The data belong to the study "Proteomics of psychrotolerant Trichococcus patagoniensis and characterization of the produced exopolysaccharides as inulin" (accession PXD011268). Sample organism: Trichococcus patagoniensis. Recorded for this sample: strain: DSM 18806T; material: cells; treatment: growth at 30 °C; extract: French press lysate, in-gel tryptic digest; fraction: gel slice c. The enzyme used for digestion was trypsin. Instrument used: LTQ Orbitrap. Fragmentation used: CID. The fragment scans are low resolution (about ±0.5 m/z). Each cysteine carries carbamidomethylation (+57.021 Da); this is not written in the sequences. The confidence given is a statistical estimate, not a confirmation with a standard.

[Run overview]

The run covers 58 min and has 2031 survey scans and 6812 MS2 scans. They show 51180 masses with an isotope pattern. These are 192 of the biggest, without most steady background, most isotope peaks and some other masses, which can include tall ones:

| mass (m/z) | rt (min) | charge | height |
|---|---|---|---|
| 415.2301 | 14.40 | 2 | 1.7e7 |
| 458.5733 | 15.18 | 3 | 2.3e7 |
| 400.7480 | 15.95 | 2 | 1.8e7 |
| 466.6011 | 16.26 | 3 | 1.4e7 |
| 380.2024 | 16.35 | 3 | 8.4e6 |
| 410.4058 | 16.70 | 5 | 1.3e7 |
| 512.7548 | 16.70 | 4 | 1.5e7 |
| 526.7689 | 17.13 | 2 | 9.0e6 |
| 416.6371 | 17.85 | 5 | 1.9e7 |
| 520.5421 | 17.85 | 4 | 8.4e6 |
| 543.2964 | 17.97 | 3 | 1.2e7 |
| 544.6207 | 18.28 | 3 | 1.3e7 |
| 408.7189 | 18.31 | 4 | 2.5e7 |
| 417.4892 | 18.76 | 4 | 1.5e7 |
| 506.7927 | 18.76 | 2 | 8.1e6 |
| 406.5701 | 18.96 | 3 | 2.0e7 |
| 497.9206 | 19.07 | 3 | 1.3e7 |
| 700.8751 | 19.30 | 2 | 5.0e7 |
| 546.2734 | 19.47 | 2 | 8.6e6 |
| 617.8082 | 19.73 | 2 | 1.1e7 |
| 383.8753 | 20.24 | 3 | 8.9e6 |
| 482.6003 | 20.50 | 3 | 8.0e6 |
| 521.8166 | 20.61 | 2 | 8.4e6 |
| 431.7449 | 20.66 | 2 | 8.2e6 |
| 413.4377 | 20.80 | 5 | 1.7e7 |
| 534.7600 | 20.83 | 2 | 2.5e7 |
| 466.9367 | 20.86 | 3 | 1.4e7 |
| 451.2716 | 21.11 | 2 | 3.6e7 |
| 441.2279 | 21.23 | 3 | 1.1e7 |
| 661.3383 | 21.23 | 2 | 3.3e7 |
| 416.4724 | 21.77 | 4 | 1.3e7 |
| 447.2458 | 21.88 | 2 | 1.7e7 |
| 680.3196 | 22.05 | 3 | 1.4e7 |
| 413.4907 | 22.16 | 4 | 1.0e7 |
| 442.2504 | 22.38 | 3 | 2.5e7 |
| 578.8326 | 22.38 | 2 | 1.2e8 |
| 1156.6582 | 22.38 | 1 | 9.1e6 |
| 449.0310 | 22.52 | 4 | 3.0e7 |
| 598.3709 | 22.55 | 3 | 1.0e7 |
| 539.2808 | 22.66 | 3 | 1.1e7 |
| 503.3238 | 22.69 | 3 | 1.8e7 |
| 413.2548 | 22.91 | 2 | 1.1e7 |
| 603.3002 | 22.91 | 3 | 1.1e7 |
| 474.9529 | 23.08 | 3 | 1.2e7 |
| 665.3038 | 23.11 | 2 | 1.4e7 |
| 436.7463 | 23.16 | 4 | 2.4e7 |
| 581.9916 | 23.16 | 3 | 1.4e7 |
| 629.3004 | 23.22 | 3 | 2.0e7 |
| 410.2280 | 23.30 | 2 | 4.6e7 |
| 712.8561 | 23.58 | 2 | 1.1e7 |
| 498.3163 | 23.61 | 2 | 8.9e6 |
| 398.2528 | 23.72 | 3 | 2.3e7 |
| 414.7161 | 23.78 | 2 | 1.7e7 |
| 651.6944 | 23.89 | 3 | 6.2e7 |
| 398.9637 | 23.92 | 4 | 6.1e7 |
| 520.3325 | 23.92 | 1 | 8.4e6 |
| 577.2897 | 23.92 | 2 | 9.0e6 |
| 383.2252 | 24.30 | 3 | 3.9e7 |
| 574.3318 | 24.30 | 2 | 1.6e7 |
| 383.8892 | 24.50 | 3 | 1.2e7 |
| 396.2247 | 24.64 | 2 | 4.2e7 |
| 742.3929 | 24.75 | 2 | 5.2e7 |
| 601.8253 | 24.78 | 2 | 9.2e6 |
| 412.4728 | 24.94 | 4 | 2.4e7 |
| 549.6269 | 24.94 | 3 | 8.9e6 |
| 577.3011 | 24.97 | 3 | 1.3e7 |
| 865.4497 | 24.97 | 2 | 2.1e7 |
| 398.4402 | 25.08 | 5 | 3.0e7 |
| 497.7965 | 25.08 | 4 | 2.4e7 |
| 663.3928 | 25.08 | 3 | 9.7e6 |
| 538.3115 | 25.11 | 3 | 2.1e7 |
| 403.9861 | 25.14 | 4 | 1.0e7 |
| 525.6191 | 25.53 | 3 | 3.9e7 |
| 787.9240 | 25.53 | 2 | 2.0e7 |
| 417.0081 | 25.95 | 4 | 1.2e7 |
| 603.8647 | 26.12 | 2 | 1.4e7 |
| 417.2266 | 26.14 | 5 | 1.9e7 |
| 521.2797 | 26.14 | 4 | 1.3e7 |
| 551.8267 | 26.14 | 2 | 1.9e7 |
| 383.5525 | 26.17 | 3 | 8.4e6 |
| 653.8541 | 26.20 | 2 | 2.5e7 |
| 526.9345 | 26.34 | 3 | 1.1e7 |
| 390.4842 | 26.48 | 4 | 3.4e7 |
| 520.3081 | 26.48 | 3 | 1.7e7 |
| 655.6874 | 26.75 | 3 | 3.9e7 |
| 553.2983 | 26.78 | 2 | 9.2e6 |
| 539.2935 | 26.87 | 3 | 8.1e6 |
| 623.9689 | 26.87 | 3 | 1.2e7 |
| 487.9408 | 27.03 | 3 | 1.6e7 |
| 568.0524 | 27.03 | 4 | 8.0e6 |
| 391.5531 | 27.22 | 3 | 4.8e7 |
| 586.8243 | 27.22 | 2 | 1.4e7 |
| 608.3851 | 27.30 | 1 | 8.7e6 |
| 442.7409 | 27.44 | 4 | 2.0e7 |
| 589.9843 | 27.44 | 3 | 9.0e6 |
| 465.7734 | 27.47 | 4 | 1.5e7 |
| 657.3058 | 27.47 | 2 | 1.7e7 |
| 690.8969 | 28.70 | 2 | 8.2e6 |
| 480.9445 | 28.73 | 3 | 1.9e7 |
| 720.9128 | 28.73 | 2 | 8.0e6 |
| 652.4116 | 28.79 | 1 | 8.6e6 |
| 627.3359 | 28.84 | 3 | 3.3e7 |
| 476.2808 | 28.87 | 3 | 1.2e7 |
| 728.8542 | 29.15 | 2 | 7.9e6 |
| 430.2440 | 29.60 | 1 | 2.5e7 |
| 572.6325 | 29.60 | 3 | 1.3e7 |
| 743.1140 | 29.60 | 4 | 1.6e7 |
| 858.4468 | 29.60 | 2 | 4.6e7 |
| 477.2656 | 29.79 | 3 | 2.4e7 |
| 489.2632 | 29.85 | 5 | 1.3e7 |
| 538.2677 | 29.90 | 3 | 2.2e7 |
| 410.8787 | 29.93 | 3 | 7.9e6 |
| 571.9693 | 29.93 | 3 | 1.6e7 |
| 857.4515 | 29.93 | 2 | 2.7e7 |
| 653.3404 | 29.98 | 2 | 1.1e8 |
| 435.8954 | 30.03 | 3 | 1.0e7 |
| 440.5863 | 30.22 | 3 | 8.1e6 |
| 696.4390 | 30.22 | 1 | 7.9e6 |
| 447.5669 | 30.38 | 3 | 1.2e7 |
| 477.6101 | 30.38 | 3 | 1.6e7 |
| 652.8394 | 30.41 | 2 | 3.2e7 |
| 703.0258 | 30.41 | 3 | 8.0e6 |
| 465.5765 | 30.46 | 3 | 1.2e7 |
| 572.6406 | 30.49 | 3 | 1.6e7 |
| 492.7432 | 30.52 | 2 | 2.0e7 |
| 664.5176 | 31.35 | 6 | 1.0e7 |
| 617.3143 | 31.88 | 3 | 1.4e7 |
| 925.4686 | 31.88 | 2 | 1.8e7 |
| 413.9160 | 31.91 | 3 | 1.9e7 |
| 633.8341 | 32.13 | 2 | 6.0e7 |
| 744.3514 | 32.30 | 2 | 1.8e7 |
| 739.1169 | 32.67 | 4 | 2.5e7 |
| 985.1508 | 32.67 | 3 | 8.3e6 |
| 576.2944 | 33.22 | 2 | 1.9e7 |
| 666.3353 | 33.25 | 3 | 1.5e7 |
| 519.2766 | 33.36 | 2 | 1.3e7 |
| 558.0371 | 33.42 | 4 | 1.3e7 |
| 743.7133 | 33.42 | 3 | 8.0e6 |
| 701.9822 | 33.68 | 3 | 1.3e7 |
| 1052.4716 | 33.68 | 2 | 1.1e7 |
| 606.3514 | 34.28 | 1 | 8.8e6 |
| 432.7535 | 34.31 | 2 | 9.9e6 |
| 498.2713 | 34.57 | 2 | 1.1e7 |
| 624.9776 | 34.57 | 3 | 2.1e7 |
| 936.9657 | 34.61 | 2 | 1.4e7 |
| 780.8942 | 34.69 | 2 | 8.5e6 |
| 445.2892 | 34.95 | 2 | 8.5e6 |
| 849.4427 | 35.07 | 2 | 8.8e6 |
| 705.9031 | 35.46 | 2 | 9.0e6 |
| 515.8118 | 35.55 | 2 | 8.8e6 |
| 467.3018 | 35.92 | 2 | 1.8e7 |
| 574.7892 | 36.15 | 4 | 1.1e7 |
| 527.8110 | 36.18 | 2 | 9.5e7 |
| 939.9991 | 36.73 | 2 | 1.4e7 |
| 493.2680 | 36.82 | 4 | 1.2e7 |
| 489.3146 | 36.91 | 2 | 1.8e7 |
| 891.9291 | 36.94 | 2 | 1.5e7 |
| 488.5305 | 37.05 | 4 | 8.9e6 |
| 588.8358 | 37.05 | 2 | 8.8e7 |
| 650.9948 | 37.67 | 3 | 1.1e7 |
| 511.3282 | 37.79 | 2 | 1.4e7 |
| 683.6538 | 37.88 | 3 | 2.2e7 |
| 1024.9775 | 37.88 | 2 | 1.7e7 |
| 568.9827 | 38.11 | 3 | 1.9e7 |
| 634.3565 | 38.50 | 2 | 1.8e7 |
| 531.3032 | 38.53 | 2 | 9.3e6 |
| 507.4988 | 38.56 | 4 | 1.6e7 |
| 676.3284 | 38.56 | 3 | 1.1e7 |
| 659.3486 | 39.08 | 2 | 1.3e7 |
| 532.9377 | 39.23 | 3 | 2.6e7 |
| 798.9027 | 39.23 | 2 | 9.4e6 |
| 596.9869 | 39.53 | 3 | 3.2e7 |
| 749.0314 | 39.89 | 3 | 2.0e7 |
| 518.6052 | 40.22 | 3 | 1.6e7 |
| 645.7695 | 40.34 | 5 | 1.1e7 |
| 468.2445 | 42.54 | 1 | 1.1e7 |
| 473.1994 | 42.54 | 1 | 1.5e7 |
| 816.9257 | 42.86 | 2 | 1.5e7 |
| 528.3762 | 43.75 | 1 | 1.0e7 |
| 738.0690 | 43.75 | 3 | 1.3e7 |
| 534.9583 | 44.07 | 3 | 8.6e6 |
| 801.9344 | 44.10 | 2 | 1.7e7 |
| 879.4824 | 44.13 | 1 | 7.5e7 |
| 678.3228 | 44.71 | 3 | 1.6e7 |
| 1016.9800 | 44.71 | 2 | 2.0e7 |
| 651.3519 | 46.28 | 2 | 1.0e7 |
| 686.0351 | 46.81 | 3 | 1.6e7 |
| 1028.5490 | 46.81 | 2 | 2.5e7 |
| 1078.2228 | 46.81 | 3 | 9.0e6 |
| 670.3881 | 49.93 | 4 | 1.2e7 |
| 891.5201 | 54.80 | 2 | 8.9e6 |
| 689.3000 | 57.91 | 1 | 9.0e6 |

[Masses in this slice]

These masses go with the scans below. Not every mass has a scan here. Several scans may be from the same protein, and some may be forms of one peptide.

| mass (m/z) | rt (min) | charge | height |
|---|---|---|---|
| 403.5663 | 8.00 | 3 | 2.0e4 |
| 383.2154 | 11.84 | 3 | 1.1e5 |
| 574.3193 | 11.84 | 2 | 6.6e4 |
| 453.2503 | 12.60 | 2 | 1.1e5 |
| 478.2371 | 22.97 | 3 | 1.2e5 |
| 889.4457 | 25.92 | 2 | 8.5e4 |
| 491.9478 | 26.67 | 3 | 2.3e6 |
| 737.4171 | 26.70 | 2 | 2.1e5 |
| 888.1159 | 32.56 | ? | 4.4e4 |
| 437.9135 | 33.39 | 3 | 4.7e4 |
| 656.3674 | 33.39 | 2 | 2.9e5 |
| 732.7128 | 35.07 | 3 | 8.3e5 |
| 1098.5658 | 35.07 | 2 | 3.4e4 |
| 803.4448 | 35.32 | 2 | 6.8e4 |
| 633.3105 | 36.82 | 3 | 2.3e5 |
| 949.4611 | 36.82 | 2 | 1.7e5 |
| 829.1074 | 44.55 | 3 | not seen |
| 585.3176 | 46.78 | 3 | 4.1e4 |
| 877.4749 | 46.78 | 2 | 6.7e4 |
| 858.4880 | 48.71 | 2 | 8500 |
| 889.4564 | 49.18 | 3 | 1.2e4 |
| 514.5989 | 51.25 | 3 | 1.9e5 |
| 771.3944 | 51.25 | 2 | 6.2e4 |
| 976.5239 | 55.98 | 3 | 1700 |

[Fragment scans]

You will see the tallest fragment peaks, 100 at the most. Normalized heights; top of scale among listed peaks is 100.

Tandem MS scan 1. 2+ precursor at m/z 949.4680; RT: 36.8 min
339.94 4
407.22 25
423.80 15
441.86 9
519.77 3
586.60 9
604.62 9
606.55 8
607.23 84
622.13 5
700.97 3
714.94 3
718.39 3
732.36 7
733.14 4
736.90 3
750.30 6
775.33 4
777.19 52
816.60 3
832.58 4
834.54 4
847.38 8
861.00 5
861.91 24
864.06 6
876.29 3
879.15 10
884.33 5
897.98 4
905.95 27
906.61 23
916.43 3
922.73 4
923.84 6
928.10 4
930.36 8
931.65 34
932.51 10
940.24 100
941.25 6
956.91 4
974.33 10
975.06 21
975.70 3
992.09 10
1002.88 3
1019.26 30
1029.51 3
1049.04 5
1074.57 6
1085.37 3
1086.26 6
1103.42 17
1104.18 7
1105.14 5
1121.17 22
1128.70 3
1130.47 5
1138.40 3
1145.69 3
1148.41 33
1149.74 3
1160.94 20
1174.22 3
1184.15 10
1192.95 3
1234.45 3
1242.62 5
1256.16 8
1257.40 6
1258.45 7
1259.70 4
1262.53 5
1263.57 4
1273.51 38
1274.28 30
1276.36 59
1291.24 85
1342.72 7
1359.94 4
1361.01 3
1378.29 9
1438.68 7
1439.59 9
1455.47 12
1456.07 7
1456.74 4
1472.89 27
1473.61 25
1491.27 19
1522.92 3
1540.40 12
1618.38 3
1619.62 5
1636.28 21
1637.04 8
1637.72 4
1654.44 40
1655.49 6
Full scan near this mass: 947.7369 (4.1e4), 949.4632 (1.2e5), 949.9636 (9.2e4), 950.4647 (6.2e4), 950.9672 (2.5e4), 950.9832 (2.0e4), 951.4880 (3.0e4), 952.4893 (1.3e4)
Suggested sequence: QNDTYQEIEGISIYPK - 0.99
From: Glycosyl transferase-like sugar-binding protein (C8U37_102140, A0A2T5IQC9)
Explained peaks: [(407.22, "y3"), (607.23, "y5"), (777.19, "y7"), (1019.26, "y9"), (1148.41, "y10"), (1276.36, "y11"), (1439.59, "y12"), (1540.40, "y13"), (622.13, "b5"), (879.15, "b7"), (992.09, "b8"), (1121.17, "b9"), (1291.24, "b11"), (1378.29, "b12"), (1491.27, "b13"), (1654.44, "b14"), (1130.47, "y10-H2O"), (1258.45, "y11-H2O"), (339.94, "b3-H2O"), (441.86, "b4-NH3"), (861.00, "b7-H2O"), (861.91, "b7-NH3"), (974.33, "b8-H2O"), (975.06, "b8-NH3"), (1473.61, "b13-H2O"), (1636.28, "b14-H2O"), (940.24, "parent-H2O^2+")]

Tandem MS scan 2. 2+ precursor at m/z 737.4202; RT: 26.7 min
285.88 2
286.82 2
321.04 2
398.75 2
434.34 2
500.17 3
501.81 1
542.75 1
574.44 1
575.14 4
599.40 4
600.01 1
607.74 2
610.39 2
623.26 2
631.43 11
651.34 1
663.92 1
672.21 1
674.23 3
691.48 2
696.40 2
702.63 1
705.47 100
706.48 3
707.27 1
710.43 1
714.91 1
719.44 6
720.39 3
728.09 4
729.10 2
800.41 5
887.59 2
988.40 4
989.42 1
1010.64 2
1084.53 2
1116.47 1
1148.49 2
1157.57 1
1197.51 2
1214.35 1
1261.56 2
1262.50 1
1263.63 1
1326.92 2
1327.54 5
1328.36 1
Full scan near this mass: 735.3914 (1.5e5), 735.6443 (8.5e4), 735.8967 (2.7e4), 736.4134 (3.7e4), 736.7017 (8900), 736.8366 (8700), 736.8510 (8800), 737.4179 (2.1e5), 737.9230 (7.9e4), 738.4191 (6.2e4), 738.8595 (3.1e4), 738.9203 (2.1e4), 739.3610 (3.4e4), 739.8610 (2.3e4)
Suggested sequence: IVLCTGRPLM(ox)GIK - 0.99
From: Sugar-phosphatase (C8U37_12617, A0A2T5IAF7)
Explained peaks: [(674.23, "y6"), (988.40, "y9"), (631.43, "y11^2+"), (800.41, "b7"), (607.74, "b11^2+"), (1327.54, "b12"), (989.42, "y9 isotope"), (1328.36, "b12 isotope")]

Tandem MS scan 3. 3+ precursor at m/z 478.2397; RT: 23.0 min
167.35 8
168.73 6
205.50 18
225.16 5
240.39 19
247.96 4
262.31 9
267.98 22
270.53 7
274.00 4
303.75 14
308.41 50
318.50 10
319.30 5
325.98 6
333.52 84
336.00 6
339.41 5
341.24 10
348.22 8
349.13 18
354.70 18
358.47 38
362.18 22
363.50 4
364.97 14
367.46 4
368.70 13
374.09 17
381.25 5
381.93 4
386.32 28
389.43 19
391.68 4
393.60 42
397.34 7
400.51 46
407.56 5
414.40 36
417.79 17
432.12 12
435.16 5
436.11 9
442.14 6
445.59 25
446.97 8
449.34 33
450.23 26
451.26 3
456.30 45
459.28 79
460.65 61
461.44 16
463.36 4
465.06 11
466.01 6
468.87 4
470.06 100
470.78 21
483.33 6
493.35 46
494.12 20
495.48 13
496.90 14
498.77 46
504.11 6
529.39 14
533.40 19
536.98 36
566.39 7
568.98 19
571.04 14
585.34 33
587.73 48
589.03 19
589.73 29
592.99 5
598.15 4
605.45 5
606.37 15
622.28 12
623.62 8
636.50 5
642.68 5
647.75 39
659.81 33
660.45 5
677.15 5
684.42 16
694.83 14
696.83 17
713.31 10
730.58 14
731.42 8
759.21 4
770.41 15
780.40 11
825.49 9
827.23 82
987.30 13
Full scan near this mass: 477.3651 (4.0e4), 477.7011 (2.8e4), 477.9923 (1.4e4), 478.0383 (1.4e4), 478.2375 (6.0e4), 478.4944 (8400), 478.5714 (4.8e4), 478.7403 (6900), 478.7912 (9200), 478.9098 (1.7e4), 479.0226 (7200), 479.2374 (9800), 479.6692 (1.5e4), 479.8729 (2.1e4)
Suggested sequence: no peptide assigned

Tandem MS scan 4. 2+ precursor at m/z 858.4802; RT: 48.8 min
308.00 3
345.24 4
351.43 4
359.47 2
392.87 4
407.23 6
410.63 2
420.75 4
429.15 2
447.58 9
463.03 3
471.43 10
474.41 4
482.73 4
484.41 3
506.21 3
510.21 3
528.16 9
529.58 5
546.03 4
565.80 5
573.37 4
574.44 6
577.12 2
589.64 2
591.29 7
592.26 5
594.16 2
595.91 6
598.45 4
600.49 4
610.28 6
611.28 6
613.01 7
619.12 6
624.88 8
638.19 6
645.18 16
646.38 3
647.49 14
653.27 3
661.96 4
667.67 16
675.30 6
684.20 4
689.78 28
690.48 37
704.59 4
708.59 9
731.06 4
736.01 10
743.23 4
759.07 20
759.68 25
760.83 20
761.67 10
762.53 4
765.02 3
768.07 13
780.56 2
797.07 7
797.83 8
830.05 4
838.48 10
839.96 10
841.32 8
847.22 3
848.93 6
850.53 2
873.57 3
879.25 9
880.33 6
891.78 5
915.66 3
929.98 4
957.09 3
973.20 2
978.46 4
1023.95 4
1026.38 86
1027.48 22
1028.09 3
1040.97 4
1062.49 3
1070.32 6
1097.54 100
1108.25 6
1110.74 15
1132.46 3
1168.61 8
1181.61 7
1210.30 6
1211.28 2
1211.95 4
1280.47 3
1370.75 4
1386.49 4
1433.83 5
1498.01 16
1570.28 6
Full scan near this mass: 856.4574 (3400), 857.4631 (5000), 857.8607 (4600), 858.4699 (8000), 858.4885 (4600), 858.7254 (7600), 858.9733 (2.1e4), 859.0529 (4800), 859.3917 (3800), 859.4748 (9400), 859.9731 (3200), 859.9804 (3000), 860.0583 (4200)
Suggested sequence: VVFCIAPAVLDEAIAK - 0.99
From: Sugar-phosphatase (C8U37_12617, A0A2T5IAF7)
Explained peaks: [(1026.38, "y10"), (1097.54, "y11"), (1370.75, "y13"), (506.21, "b4"), (619.12, "b5"), (690.48, "b6"), (591.29, "a5"), (759.68, "y14^2+ or y7"), (841.32, "y8-NH3 or b8-NH3"), (1027.48, "y10 isotope")]

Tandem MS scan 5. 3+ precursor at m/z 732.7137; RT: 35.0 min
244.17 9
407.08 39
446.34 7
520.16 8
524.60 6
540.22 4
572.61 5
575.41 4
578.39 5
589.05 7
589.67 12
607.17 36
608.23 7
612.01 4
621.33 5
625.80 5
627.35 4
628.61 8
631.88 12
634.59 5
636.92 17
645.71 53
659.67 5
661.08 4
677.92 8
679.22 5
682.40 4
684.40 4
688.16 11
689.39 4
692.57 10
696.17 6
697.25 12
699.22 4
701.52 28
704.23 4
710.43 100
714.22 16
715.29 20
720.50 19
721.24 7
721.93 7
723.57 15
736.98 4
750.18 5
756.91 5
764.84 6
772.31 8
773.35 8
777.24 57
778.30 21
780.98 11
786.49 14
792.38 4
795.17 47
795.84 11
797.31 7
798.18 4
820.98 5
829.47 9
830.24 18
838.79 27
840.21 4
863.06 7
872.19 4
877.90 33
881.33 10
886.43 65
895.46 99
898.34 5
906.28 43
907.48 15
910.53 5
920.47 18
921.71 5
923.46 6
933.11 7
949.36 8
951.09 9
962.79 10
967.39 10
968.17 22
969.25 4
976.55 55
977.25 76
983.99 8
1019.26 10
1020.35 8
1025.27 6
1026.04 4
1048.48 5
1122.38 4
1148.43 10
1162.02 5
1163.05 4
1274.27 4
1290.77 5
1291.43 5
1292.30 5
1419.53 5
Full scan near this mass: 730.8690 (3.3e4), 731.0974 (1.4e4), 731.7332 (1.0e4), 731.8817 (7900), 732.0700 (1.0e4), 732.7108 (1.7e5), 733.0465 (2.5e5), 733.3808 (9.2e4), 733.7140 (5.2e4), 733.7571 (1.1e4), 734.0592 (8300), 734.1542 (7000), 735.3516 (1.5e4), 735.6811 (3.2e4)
Against scan 1, the neutral mass is about 298.20 Da heavier. The peaks in common include that scan's y3, y5, y7, y9 and y10. Shifted by that mass: that scan's b5 to 920.47 (b8 here), b9 to 1419.53 (b12 here).
Suggested sequence: GLKQNDTYQEIEGISIYPK - 0.99
From: Glycosyl transferase-like sugar-binding protein (C8U37_102140, A0A2T5IQC9)
Explained peaks: [(244.17, "y2"), (407.08, "y3"), (520.16, "y4"), (607.17, "y5"), (777.24, "y7"), (906.28, "y8"), (1019.26, "y9"), (1148.43, "y10"), (949.36, "y16^2+"), (920.47, "b8"), (1048.48, "b9"), (524.60, "b9^2+"), (589.67, "b10^2+"), (645.71, "b11^2+"), (1419.53, "b12"), (710.43, "b12^2+"), (795.17, "b14^2+"), (838.79, "b15^2+"), (895.46, "b16^2+"), (977.25, "b17^2+"), (636.92, "b11-H2O^2+"), (786.49, "b14-H2O^2+"), (886.43, "b16-H2O^2+"), (720.50, "y12^2+ or y6"), (830.24, "b15-NH3^2+ or b15-H2O^2+"), (608.23, "y5 isotope"), (778.30, "y7 isotope"), (907.48, "y8 isotope"), (1020.35, "y9 isotope")]

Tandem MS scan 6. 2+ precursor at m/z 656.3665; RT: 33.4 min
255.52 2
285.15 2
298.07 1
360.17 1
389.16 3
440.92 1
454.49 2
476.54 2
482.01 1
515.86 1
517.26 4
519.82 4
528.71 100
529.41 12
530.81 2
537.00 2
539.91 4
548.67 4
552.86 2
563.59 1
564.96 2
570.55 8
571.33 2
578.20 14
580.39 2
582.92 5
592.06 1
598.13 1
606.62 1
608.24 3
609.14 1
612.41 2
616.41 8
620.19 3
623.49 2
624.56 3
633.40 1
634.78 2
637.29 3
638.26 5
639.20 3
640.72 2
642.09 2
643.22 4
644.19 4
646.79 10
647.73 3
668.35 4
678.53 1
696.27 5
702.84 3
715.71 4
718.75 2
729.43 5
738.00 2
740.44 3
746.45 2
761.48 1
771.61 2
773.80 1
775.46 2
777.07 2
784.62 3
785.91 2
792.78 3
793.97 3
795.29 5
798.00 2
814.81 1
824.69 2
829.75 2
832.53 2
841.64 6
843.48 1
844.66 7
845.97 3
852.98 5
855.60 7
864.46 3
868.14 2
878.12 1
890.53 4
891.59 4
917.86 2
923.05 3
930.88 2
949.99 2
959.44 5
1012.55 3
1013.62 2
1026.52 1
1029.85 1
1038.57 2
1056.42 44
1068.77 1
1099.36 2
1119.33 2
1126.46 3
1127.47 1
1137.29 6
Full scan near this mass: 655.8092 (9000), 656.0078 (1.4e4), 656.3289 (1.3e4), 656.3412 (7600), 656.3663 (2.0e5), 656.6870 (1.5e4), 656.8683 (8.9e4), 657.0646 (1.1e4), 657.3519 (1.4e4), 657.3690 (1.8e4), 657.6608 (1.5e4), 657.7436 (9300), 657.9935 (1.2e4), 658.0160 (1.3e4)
Suggested sequence: VGVPDDIVQTIR - 0.99
From: NAD(P)-dependent dehydrogenase (Short-subunit alcohol dehydrogenase family) (C8U37_1054, A0A2T5IMX1)
Explained peaks: [(389.16, "y3"), (517.26, "y4"), (616.41, "y5"), (729.43, "y6"), (959.44, "y8"), (1056.42, "y9"), (528.71, "y9^2+"), (578.20, "y10^2+"), (696.27, "b7"), (795.29, "b8")]

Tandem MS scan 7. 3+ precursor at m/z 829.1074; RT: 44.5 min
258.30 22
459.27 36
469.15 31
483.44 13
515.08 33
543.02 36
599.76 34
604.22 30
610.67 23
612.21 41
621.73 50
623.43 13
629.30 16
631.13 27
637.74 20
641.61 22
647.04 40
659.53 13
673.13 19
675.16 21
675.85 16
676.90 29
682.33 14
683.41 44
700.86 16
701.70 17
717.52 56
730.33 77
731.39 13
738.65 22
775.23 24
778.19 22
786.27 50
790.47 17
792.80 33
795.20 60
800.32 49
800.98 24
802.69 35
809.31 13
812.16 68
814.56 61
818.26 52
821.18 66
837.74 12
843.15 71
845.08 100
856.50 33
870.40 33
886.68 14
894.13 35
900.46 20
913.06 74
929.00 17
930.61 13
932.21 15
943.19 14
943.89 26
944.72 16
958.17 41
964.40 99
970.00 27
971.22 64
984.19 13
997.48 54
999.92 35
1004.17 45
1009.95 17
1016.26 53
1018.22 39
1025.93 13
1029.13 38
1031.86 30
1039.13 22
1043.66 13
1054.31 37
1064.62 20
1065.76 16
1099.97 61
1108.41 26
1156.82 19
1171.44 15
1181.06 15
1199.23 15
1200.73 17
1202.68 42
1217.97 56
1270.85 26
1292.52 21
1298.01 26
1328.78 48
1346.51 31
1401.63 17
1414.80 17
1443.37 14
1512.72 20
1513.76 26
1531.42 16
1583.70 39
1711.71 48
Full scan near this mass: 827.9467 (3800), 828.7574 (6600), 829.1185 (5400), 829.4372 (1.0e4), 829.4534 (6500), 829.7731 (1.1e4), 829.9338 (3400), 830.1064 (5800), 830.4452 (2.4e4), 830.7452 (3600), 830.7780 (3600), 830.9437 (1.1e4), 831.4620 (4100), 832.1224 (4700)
Suggested sequence: unidentified

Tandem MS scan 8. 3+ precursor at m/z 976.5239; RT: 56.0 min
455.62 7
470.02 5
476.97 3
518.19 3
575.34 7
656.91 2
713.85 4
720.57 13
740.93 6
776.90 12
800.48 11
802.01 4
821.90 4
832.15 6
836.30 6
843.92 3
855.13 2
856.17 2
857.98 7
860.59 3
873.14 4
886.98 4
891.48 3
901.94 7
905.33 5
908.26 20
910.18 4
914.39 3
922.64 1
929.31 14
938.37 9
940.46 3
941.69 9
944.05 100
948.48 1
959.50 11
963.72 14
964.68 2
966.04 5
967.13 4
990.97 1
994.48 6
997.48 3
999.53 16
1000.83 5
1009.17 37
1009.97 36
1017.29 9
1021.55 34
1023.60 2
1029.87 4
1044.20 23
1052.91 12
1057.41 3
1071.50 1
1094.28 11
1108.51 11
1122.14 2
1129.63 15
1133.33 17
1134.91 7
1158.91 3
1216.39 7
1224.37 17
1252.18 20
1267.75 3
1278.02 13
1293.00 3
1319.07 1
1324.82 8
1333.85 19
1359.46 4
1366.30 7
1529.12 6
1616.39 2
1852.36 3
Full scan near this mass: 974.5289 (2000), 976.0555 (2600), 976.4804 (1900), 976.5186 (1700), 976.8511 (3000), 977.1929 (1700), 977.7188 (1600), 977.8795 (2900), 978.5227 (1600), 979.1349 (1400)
Suggested sequence: unknown

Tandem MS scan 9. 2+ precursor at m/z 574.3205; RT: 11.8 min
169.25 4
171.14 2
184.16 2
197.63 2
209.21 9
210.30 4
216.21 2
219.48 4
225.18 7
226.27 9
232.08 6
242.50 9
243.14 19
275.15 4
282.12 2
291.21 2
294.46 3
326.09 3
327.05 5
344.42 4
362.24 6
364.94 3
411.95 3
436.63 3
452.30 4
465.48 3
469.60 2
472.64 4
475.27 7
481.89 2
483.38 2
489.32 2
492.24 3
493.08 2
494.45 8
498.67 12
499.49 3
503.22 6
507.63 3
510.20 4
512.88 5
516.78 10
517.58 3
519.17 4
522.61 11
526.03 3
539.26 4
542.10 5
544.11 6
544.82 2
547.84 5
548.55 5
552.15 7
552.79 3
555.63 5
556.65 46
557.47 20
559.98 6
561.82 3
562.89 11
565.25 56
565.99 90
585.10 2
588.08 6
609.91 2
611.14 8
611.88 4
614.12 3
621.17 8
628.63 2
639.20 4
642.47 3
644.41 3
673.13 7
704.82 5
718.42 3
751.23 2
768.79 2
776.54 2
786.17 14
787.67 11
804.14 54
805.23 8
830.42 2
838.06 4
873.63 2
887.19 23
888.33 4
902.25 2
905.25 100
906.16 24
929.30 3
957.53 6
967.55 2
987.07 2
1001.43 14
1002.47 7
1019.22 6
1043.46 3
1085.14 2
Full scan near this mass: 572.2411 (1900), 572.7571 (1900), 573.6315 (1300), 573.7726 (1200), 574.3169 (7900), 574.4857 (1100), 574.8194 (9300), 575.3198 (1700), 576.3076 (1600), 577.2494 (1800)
Suggested sequence: NKTSEIISQK - 0.99
From: Sugar-phosphatase (C8U37_12617, A0A2T5IAF7)
Explained peaks: [(588.08, "y5"), (804.14, "y7"), (905.25, "y8"), (243.14, "b2"), (559.98, "b5"), (673.13, "b6"), (786.17, "b7"), (1001.43, "b9"), (887.19, "y8-H2O"), (326.09, "b3-H2O"), (327.05, "b3-NH3"), (542.10, "b5-H2O"), (565.25, "parent-H2O^2+"), (565.99, "parent-NH3^2+"), (805.23, "y7 isotope"), (906.16, "y8 isotope"), (1002.47, "b9 isotope")]

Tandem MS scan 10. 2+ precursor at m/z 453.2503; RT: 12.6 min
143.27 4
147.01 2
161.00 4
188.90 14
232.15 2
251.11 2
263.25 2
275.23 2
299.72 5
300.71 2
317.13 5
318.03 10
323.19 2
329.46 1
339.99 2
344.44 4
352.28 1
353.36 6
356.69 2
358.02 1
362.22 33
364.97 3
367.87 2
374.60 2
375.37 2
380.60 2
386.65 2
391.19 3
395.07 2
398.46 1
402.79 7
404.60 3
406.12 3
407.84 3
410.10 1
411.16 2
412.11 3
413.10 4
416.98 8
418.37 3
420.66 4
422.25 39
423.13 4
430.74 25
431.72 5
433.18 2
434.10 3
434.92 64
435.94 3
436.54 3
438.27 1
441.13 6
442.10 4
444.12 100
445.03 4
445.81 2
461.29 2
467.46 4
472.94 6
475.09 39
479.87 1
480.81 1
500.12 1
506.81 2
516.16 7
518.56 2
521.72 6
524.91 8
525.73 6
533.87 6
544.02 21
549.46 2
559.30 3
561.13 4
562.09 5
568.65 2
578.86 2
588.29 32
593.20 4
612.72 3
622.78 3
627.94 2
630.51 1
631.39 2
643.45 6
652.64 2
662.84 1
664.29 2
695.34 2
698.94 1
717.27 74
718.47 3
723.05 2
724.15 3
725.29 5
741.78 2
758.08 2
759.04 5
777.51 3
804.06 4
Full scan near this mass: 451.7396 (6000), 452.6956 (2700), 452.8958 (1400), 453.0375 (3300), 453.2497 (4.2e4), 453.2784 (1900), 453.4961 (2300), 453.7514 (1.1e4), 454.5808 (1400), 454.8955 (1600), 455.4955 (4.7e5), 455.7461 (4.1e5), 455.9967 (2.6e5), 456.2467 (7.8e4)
Compared with scan 9, the neutral mass is about 242.14 Da lighter. Shared peaks include scan 9's y5. Shifted by that mass: that scan's b5 to 318.03 (b3 here), b7 to 544.02 (b5 here).
Suggested sequence: TSEIISQK - 0.99
From: Sugar-phosphatase (C8U37_12617, A0A2T5IAF7)
Explained peaks: [(147.01, "y1"), (362.22, "y3"), (475.09, "y4"), (588.29, "y5"), (717.27, "y6"), (188.90, "b2"), (318.03, "b3"), (544.02, "b5"), (413.10, "b4-H2O"), (161.00, "a2"), (444.12, "parent-H2O^2+"), (718.47, "y6 isotope")]

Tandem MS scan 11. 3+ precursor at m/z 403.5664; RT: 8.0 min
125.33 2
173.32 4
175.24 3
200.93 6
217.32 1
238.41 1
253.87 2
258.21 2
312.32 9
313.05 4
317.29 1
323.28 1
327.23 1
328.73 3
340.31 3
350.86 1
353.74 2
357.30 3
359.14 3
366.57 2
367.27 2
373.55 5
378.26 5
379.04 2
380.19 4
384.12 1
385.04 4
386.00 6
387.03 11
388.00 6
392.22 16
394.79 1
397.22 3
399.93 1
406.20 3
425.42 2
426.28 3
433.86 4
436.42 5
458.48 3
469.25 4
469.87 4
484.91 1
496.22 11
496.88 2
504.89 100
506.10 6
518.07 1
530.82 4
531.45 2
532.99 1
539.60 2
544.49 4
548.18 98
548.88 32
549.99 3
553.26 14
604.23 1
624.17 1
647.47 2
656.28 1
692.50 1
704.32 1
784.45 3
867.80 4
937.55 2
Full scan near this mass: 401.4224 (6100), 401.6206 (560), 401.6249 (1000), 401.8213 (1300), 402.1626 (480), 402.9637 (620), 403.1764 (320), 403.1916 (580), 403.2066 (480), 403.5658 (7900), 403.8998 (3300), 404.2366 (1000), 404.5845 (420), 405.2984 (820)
Suggested sequence: ISAANKQAIHR - 0.99
From: Sugar-phosphatase (C8U37_12617, A0A2T5IAF7)
Explained peaks: [(175.24, "y1"), (312.32, "y2"), (496.22, "y4"), (433.86, "y7^2+"), (937.55, "y8"), (469.25, "y8^2+"), (504.89, "y9^2+"), (548.18, "y10^2+"), (200.93, "b2"), (357.30, "b7^2+"), (784.45, "b8")]

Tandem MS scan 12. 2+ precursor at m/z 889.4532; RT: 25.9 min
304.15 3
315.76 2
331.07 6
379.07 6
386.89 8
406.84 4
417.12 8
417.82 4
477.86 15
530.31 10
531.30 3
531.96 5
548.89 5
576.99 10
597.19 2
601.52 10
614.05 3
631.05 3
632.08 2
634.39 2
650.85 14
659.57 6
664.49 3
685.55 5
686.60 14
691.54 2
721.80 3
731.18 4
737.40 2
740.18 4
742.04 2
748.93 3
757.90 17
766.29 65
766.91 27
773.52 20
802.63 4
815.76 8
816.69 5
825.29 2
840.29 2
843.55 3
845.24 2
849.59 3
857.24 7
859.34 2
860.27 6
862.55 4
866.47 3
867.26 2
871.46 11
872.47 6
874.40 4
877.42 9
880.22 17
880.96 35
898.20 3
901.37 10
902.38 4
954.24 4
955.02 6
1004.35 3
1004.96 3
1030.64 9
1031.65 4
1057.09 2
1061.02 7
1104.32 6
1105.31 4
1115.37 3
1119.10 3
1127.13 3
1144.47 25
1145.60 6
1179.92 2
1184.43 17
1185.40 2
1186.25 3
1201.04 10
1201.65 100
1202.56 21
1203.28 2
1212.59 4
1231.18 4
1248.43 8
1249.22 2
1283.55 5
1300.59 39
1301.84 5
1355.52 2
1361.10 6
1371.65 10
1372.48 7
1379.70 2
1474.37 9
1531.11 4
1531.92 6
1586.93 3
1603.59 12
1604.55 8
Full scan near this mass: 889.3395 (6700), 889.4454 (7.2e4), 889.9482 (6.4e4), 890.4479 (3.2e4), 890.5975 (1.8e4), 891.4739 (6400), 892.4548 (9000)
Suggested sequence: FVCAVGNEKNELLER - 0.99
From: Fructokinase (C8U37_1209, A0A2T5ID84)
Explained peaks: [(304.15, "y2"), (417.12, "y3"), (530.31, "y4"), (773.52, "y6"), (901.37, "y7"), (1030.64, "y8"), (1144.47, "y9"), (1201.65, "y10"), (601.52, "y10^2+"), (1300.59, "y11"), (650.85, "y11^2+"), (1371.65, "y12"), (686.60, "y12^2+"), (766.29, "y13^2+"), (815.76, "y14^2+"), (477.86, "b4"), (576.99, "b5"), (634.39, "b6"), (877.42, "b8"), (1248.43, "b11"), (1603.59, "b14"), (1184.43, "y10-NH3"), (1283.55, "y11-NH3"), (731.18, "b7-NH3"), (859.34, "b8-H2O"), (860.27, "b8-NH3"), (379.07, "a3"), (880.22, "parent-H2O^2+"), (531.30, "y4 isotope"), (902.38, "y7 isotope"), (1031.65, "y8 isotope"), (1145.60, "y9 isotope"), (1185.40, "y10-NH3 isotope"), (1202.56, "y10 isotope"), (1372.48, "y12 isotope"), (1604.55, "b14 isotope")]

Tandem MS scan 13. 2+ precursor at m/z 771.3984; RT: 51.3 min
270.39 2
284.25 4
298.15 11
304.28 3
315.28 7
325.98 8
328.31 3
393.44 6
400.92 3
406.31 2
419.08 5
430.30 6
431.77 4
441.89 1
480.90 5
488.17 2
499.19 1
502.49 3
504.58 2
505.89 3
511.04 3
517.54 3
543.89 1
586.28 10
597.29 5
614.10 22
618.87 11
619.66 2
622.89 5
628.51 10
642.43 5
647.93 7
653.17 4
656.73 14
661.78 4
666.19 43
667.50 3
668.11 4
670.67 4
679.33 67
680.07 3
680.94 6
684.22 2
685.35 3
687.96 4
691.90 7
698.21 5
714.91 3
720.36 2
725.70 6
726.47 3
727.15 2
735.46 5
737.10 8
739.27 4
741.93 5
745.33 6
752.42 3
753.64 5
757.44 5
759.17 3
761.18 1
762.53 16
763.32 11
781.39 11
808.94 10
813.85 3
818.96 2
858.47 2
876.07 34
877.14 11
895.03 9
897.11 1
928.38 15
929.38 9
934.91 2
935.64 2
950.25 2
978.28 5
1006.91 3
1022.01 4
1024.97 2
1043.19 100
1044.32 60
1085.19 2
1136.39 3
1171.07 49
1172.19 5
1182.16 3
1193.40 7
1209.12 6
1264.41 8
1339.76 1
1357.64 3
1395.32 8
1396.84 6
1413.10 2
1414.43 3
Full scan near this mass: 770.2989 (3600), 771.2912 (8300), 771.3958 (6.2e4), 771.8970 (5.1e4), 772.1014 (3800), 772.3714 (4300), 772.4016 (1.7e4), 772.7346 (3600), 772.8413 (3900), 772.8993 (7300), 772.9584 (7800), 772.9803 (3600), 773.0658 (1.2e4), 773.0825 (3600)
Suggested sequence: LAWKDFDFLGAMK - 0.99
From: Fructokinase (C8U37_1209, A0A2T5ID84)
Explained peaks: [(666.19, "y6"), (781.39, "y7"), (928.38, "y8"), (1043.19, "y9"), (679.33, "y11^2+"), (499.19, "b4"), (614.10, "b5"), (761.18, "b6"), (876.07, "b7"), (1136.39, "b9"), (1193.40, "b10"), (1264.41, "b11"), (1395.32, "b12"), (586.28, "y10^2+ or a5"), (762.53, "parent-H2O^2+"), (877.14, "b7 isotope"), (929.38, "y8 isotope"), (1044.32, "y9 isotope")]

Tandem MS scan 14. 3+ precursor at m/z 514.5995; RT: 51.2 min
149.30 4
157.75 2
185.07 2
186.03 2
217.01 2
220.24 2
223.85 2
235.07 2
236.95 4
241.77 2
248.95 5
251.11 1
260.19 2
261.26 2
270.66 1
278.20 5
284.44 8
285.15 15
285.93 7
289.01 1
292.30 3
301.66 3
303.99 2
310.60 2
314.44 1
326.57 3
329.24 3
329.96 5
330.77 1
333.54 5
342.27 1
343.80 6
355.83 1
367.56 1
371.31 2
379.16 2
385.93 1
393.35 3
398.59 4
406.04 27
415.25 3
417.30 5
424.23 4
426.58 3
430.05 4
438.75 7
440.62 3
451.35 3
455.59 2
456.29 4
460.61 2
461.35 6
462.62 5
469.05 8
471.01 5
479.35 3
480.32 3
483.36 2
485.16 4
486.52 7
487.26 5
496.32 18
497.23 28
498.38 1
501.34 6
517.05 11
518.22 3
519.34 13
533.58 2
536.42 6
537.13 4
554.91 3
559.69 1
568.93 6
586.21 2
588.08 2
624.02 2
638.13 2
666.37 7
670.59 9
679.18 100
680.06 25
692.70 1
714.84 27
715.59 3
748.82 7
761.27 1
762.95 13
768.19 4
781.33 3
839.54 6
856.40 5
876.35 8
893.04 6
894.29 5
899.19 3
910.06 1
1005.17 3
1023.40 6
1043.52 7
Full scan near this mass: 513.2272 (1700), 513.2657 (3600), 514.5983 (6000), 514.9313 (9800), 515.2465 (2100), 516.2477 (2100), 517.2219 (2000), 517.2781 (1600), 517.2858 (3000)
Same neutral mass as scan 13, at another charge and at about the same time. Shared peaks include that scan's b7, y6, y7, y9 and y11^2+.
Suggested sequence: LAWKDFDFLGAMK - 0.99
From: Fructokinase (C8U37_1209, A0A2T5ID84)
Explained peaks: [(278.20, "y2"), (406.04, "y4"), (519.34, "y5"), (666.37, "y6"), (781.33, "y7"), (1043.52, "y9"), (679.18, "y11^2+"), (714.84, "y12^2+"), (876.35, "b7"), (1023.40, "b8"), (670.59, "y11-H2O^2+")]

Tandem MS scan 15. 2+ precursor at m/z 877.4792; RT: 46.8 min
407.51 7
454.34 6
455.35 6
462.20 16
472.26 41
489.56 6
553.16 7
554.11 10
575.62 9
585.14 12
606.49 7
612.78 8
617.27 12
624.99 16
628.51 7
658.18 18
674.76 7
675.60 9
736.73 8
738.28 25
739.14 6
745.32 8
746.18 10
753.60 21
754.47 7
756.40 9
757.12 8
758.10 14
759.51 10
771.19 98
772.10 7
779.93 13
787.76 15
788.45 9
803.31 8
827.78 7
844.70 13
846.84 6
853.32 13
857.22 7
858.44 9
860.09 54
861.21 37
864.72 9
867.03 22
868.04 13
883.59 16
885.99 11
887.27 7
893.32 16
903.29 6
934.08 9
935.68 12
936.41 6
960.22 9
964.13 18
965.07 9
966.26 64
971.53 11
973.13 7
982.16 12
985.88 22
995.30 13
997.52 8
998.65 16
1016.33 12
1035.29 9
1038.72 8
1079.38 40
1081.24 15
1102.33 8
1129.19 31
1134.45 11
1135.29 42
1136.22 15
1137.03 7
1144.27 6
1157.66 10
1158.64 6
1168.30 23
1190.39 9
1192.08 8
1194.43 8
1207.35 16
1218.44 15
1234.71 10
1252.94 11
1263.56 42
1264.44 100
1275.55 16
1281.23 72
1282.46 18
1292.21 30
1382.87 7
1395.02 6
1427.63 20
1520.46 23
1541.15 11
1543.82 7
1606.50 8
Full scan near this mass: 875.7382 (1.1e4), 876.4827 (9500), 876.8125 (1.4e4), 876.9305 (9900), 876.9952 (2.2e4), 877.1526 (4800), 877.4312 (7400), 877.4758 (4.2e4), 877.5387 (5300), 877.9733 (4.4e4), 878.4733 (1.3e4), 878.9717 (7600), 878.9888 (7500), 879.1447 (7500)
Suggested sequence: VLNYGQIVELYDLSK - 0.99
From: Sugar-phosphatase (C8U37_12617, A0A2T5IAF7)
Explained peaks: [(624.99, "y5"), (738.28, "y6"), (867.03, "y7"), (966.26, "y8"), (1079.38, "y9"), (1207.35, "y10"), (1264.44, "y11"), (1427.63, "y12"), (771.19, "y13^2+"), (827.78, "y14^2+"), (887.27, "b8"), (1016.33, "b9"), (1129.19, "b10"), (1292.21, "b11"), (1520.46, "b13"), (1190.39, "y10-NH3"), (658.18, "b6-NH3"), (739.14, "y6 isotope"), (868.04, "y7 isotope")]

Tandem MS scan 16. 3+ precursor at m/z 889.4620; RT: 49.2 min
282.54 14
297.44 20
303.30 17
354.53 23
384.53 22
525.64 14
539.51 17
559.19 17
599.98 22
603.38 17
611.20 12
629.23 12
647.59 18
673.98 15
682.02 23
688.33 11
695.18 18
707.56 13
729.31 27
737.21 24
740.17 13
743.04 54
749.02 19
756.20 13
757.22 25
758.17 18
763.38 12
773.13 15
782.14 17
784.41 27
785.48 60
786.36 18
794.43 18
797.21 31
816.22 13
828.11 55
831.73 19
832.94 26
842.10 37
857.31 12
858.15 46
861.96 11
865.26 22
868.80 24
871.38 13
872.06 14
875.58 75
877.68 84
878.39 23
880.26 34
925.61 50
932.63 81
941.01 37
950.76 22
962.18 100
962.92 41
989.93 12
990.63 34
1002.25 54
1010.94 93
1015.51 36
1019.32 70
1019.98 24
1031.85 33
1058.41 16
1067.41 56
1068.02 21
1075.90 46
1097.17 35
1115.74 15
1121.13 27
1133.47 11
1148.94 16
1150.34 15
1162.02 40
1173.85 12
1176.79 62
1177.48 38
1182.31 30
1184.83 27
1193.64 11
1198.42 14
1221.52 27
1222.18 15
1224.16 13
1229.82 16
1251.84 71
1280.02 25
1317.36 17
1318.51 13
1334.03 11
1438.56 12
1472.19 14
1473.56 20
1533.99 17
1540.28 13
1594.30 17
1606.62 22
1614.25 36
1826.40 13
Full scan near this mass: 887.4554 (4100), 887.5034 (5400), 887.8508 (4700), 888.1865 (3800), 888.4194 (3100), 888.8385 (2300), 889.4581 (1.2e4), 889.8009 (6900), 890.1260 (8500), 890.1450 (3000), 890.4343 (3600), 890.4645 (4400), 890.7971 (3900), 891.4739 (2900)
Suggested sequence: AILSMLNGSPDIHALFSNPNDGVGVK - 0.90
From: Heat-inducible transcription repressor HrcA (hrcA, A0A2T5ILP1)
Explained peaks: [(303.30, "y3"), (688.33, "y7"), (785.48, "y8"), (1133.47, "y11"), (784.41, "y15^2+"), (842.10, "y16^2+"), (962.18, "y19^2+"), (1019.32, "y20^2+"), (1075.90, "y21^2+"), (828.11, "y24^3+"), (629.23, "b6"), (1533.99, "b15"), (989.93, "b19^2+"), (875.58, "b17-H2O^2+"), (932.63, "b18-H2O^2+"), (1251.84, "b25-H2O^2+"), (786.36, "y8 isotope")]

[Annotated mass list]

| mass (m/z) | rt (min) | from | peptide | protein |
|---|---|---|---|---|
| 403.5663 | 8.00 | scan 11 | ISAANKQAIHR | Sugar-phosphatase (A0A2T5IAF7) |
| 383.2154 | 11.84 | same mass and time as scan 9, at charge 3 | NKTSEIISQK | Sugar-phosphatase (A0A2T5IAF7) |
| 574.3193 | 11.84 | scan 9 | NKTSEIISQK | Sugar-phosphatase (A0A2T5IAF7) |
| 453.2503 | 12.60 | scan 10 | TSEIISQK | Sugar-phosphatase (A0A2T5IAF7) |
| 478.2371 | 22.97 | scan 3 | unknown | - |
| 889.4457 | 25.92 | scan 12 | FVCAVGNEKNELLER | Fructokinase (A0A2T5ID84) |
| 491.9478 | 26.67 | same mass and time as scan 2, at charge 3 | IVLCTGRPLM(ox)GIK | Sugar-phosphatase (A0A2T5IAF7) |
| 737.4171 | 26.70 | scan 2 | IVLCTGRPLM(ox)GIK | Sugar-phosphatase (A0A2T5IAF7) |
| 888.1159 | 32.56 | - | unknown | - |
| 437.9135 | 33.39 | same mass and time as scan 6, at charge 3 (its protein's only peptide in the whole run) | VGVPDDIVQTIR | NAD(P)-dependent dehydrogenase (Short-subunit alcohol dehydrogenase family) (A0A2T5IMX1) (rests on one peptide) |
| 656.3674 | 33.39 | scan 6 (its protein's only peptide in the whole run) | VGVPDDIVQTIR | NAD(P)-dependent dehydrogenase (Short-subunit alcohol dehydrogenase family) (A0A2T5IMX1) (rests on one peptide) |
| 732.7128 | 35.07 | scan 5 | GLKQNDTYQEIEGISIYPK | Glycosyl transferase-like sugar-binding protein (A0A2T5IQC9) |
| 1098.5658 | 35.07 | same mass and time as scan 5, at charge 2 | GLKQNDTYQEIEGISIYPK | Glycosyl transferase-like sugar-binding protein (A0A2T5IQC9) |
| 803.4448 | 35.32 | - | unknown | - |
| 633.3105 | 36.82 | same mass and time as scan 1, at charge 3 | QNDTYQEIEGISIYPK | Glycosyl transferase-like sugar-binding protein (A0A2T5IQC9) |
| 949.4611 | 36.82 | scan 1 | QNDTYQEIEGISIYPK | Glycosyl transferase-like sugar-binding protein (A0A2T5IQC9) |
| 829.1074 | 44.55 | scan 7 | unknown | - |
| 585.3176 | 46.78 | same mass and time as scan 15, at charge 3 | VLNYGQIVELYDLSK | Sugar-phosphatase (A0A2T5IAF7) |
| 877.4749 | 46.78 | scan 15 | VLNYGQIVELYDLSK | Sugar-phosphatase (A0A2T5IAF7) |
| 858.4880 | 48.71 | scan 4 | VVFCIAPAVLDEAIAK | Sugar-phosphatase (A0A2T5IAF7) |
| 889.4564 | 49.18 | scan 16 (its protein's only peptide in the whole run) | AILSMLNGSPDIHALFSNPNDGVGVK | hrcA (rests on one peptide) |
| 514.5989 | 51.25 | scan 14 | LAWKDFDFLGAMK | Fructokinase (A0A2T5ID84) |
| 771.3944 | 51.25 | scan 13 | LAWKDFDFLGAMK | Fructokinase (A0A2T5ID84) |
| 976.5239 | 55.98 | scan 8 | unknown | - |

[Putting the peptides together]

- Scans 1 and 5: 2 peptides of Glycosyl transferase-like sugar-binding protein (C8U37_102140, A0A2T5IQC9). These scans cover residues 162-180 of its 264 residues.
- Scans 2, 4, 9, 10, 11 and 15: 6 peptides of Sugar-phosphatase (C8U37_12617, A0A2T5IAF7). These scans cover residues 20-30, 38-50, 76-100 and 154-169 of its 270 residues.
- Scans 12, 13 and 14: 2 peptides of Fructokinase (C8U37_1209, A0A2T5ID84). These scans cover residues 13-27 and 80-92 of its 286 residues.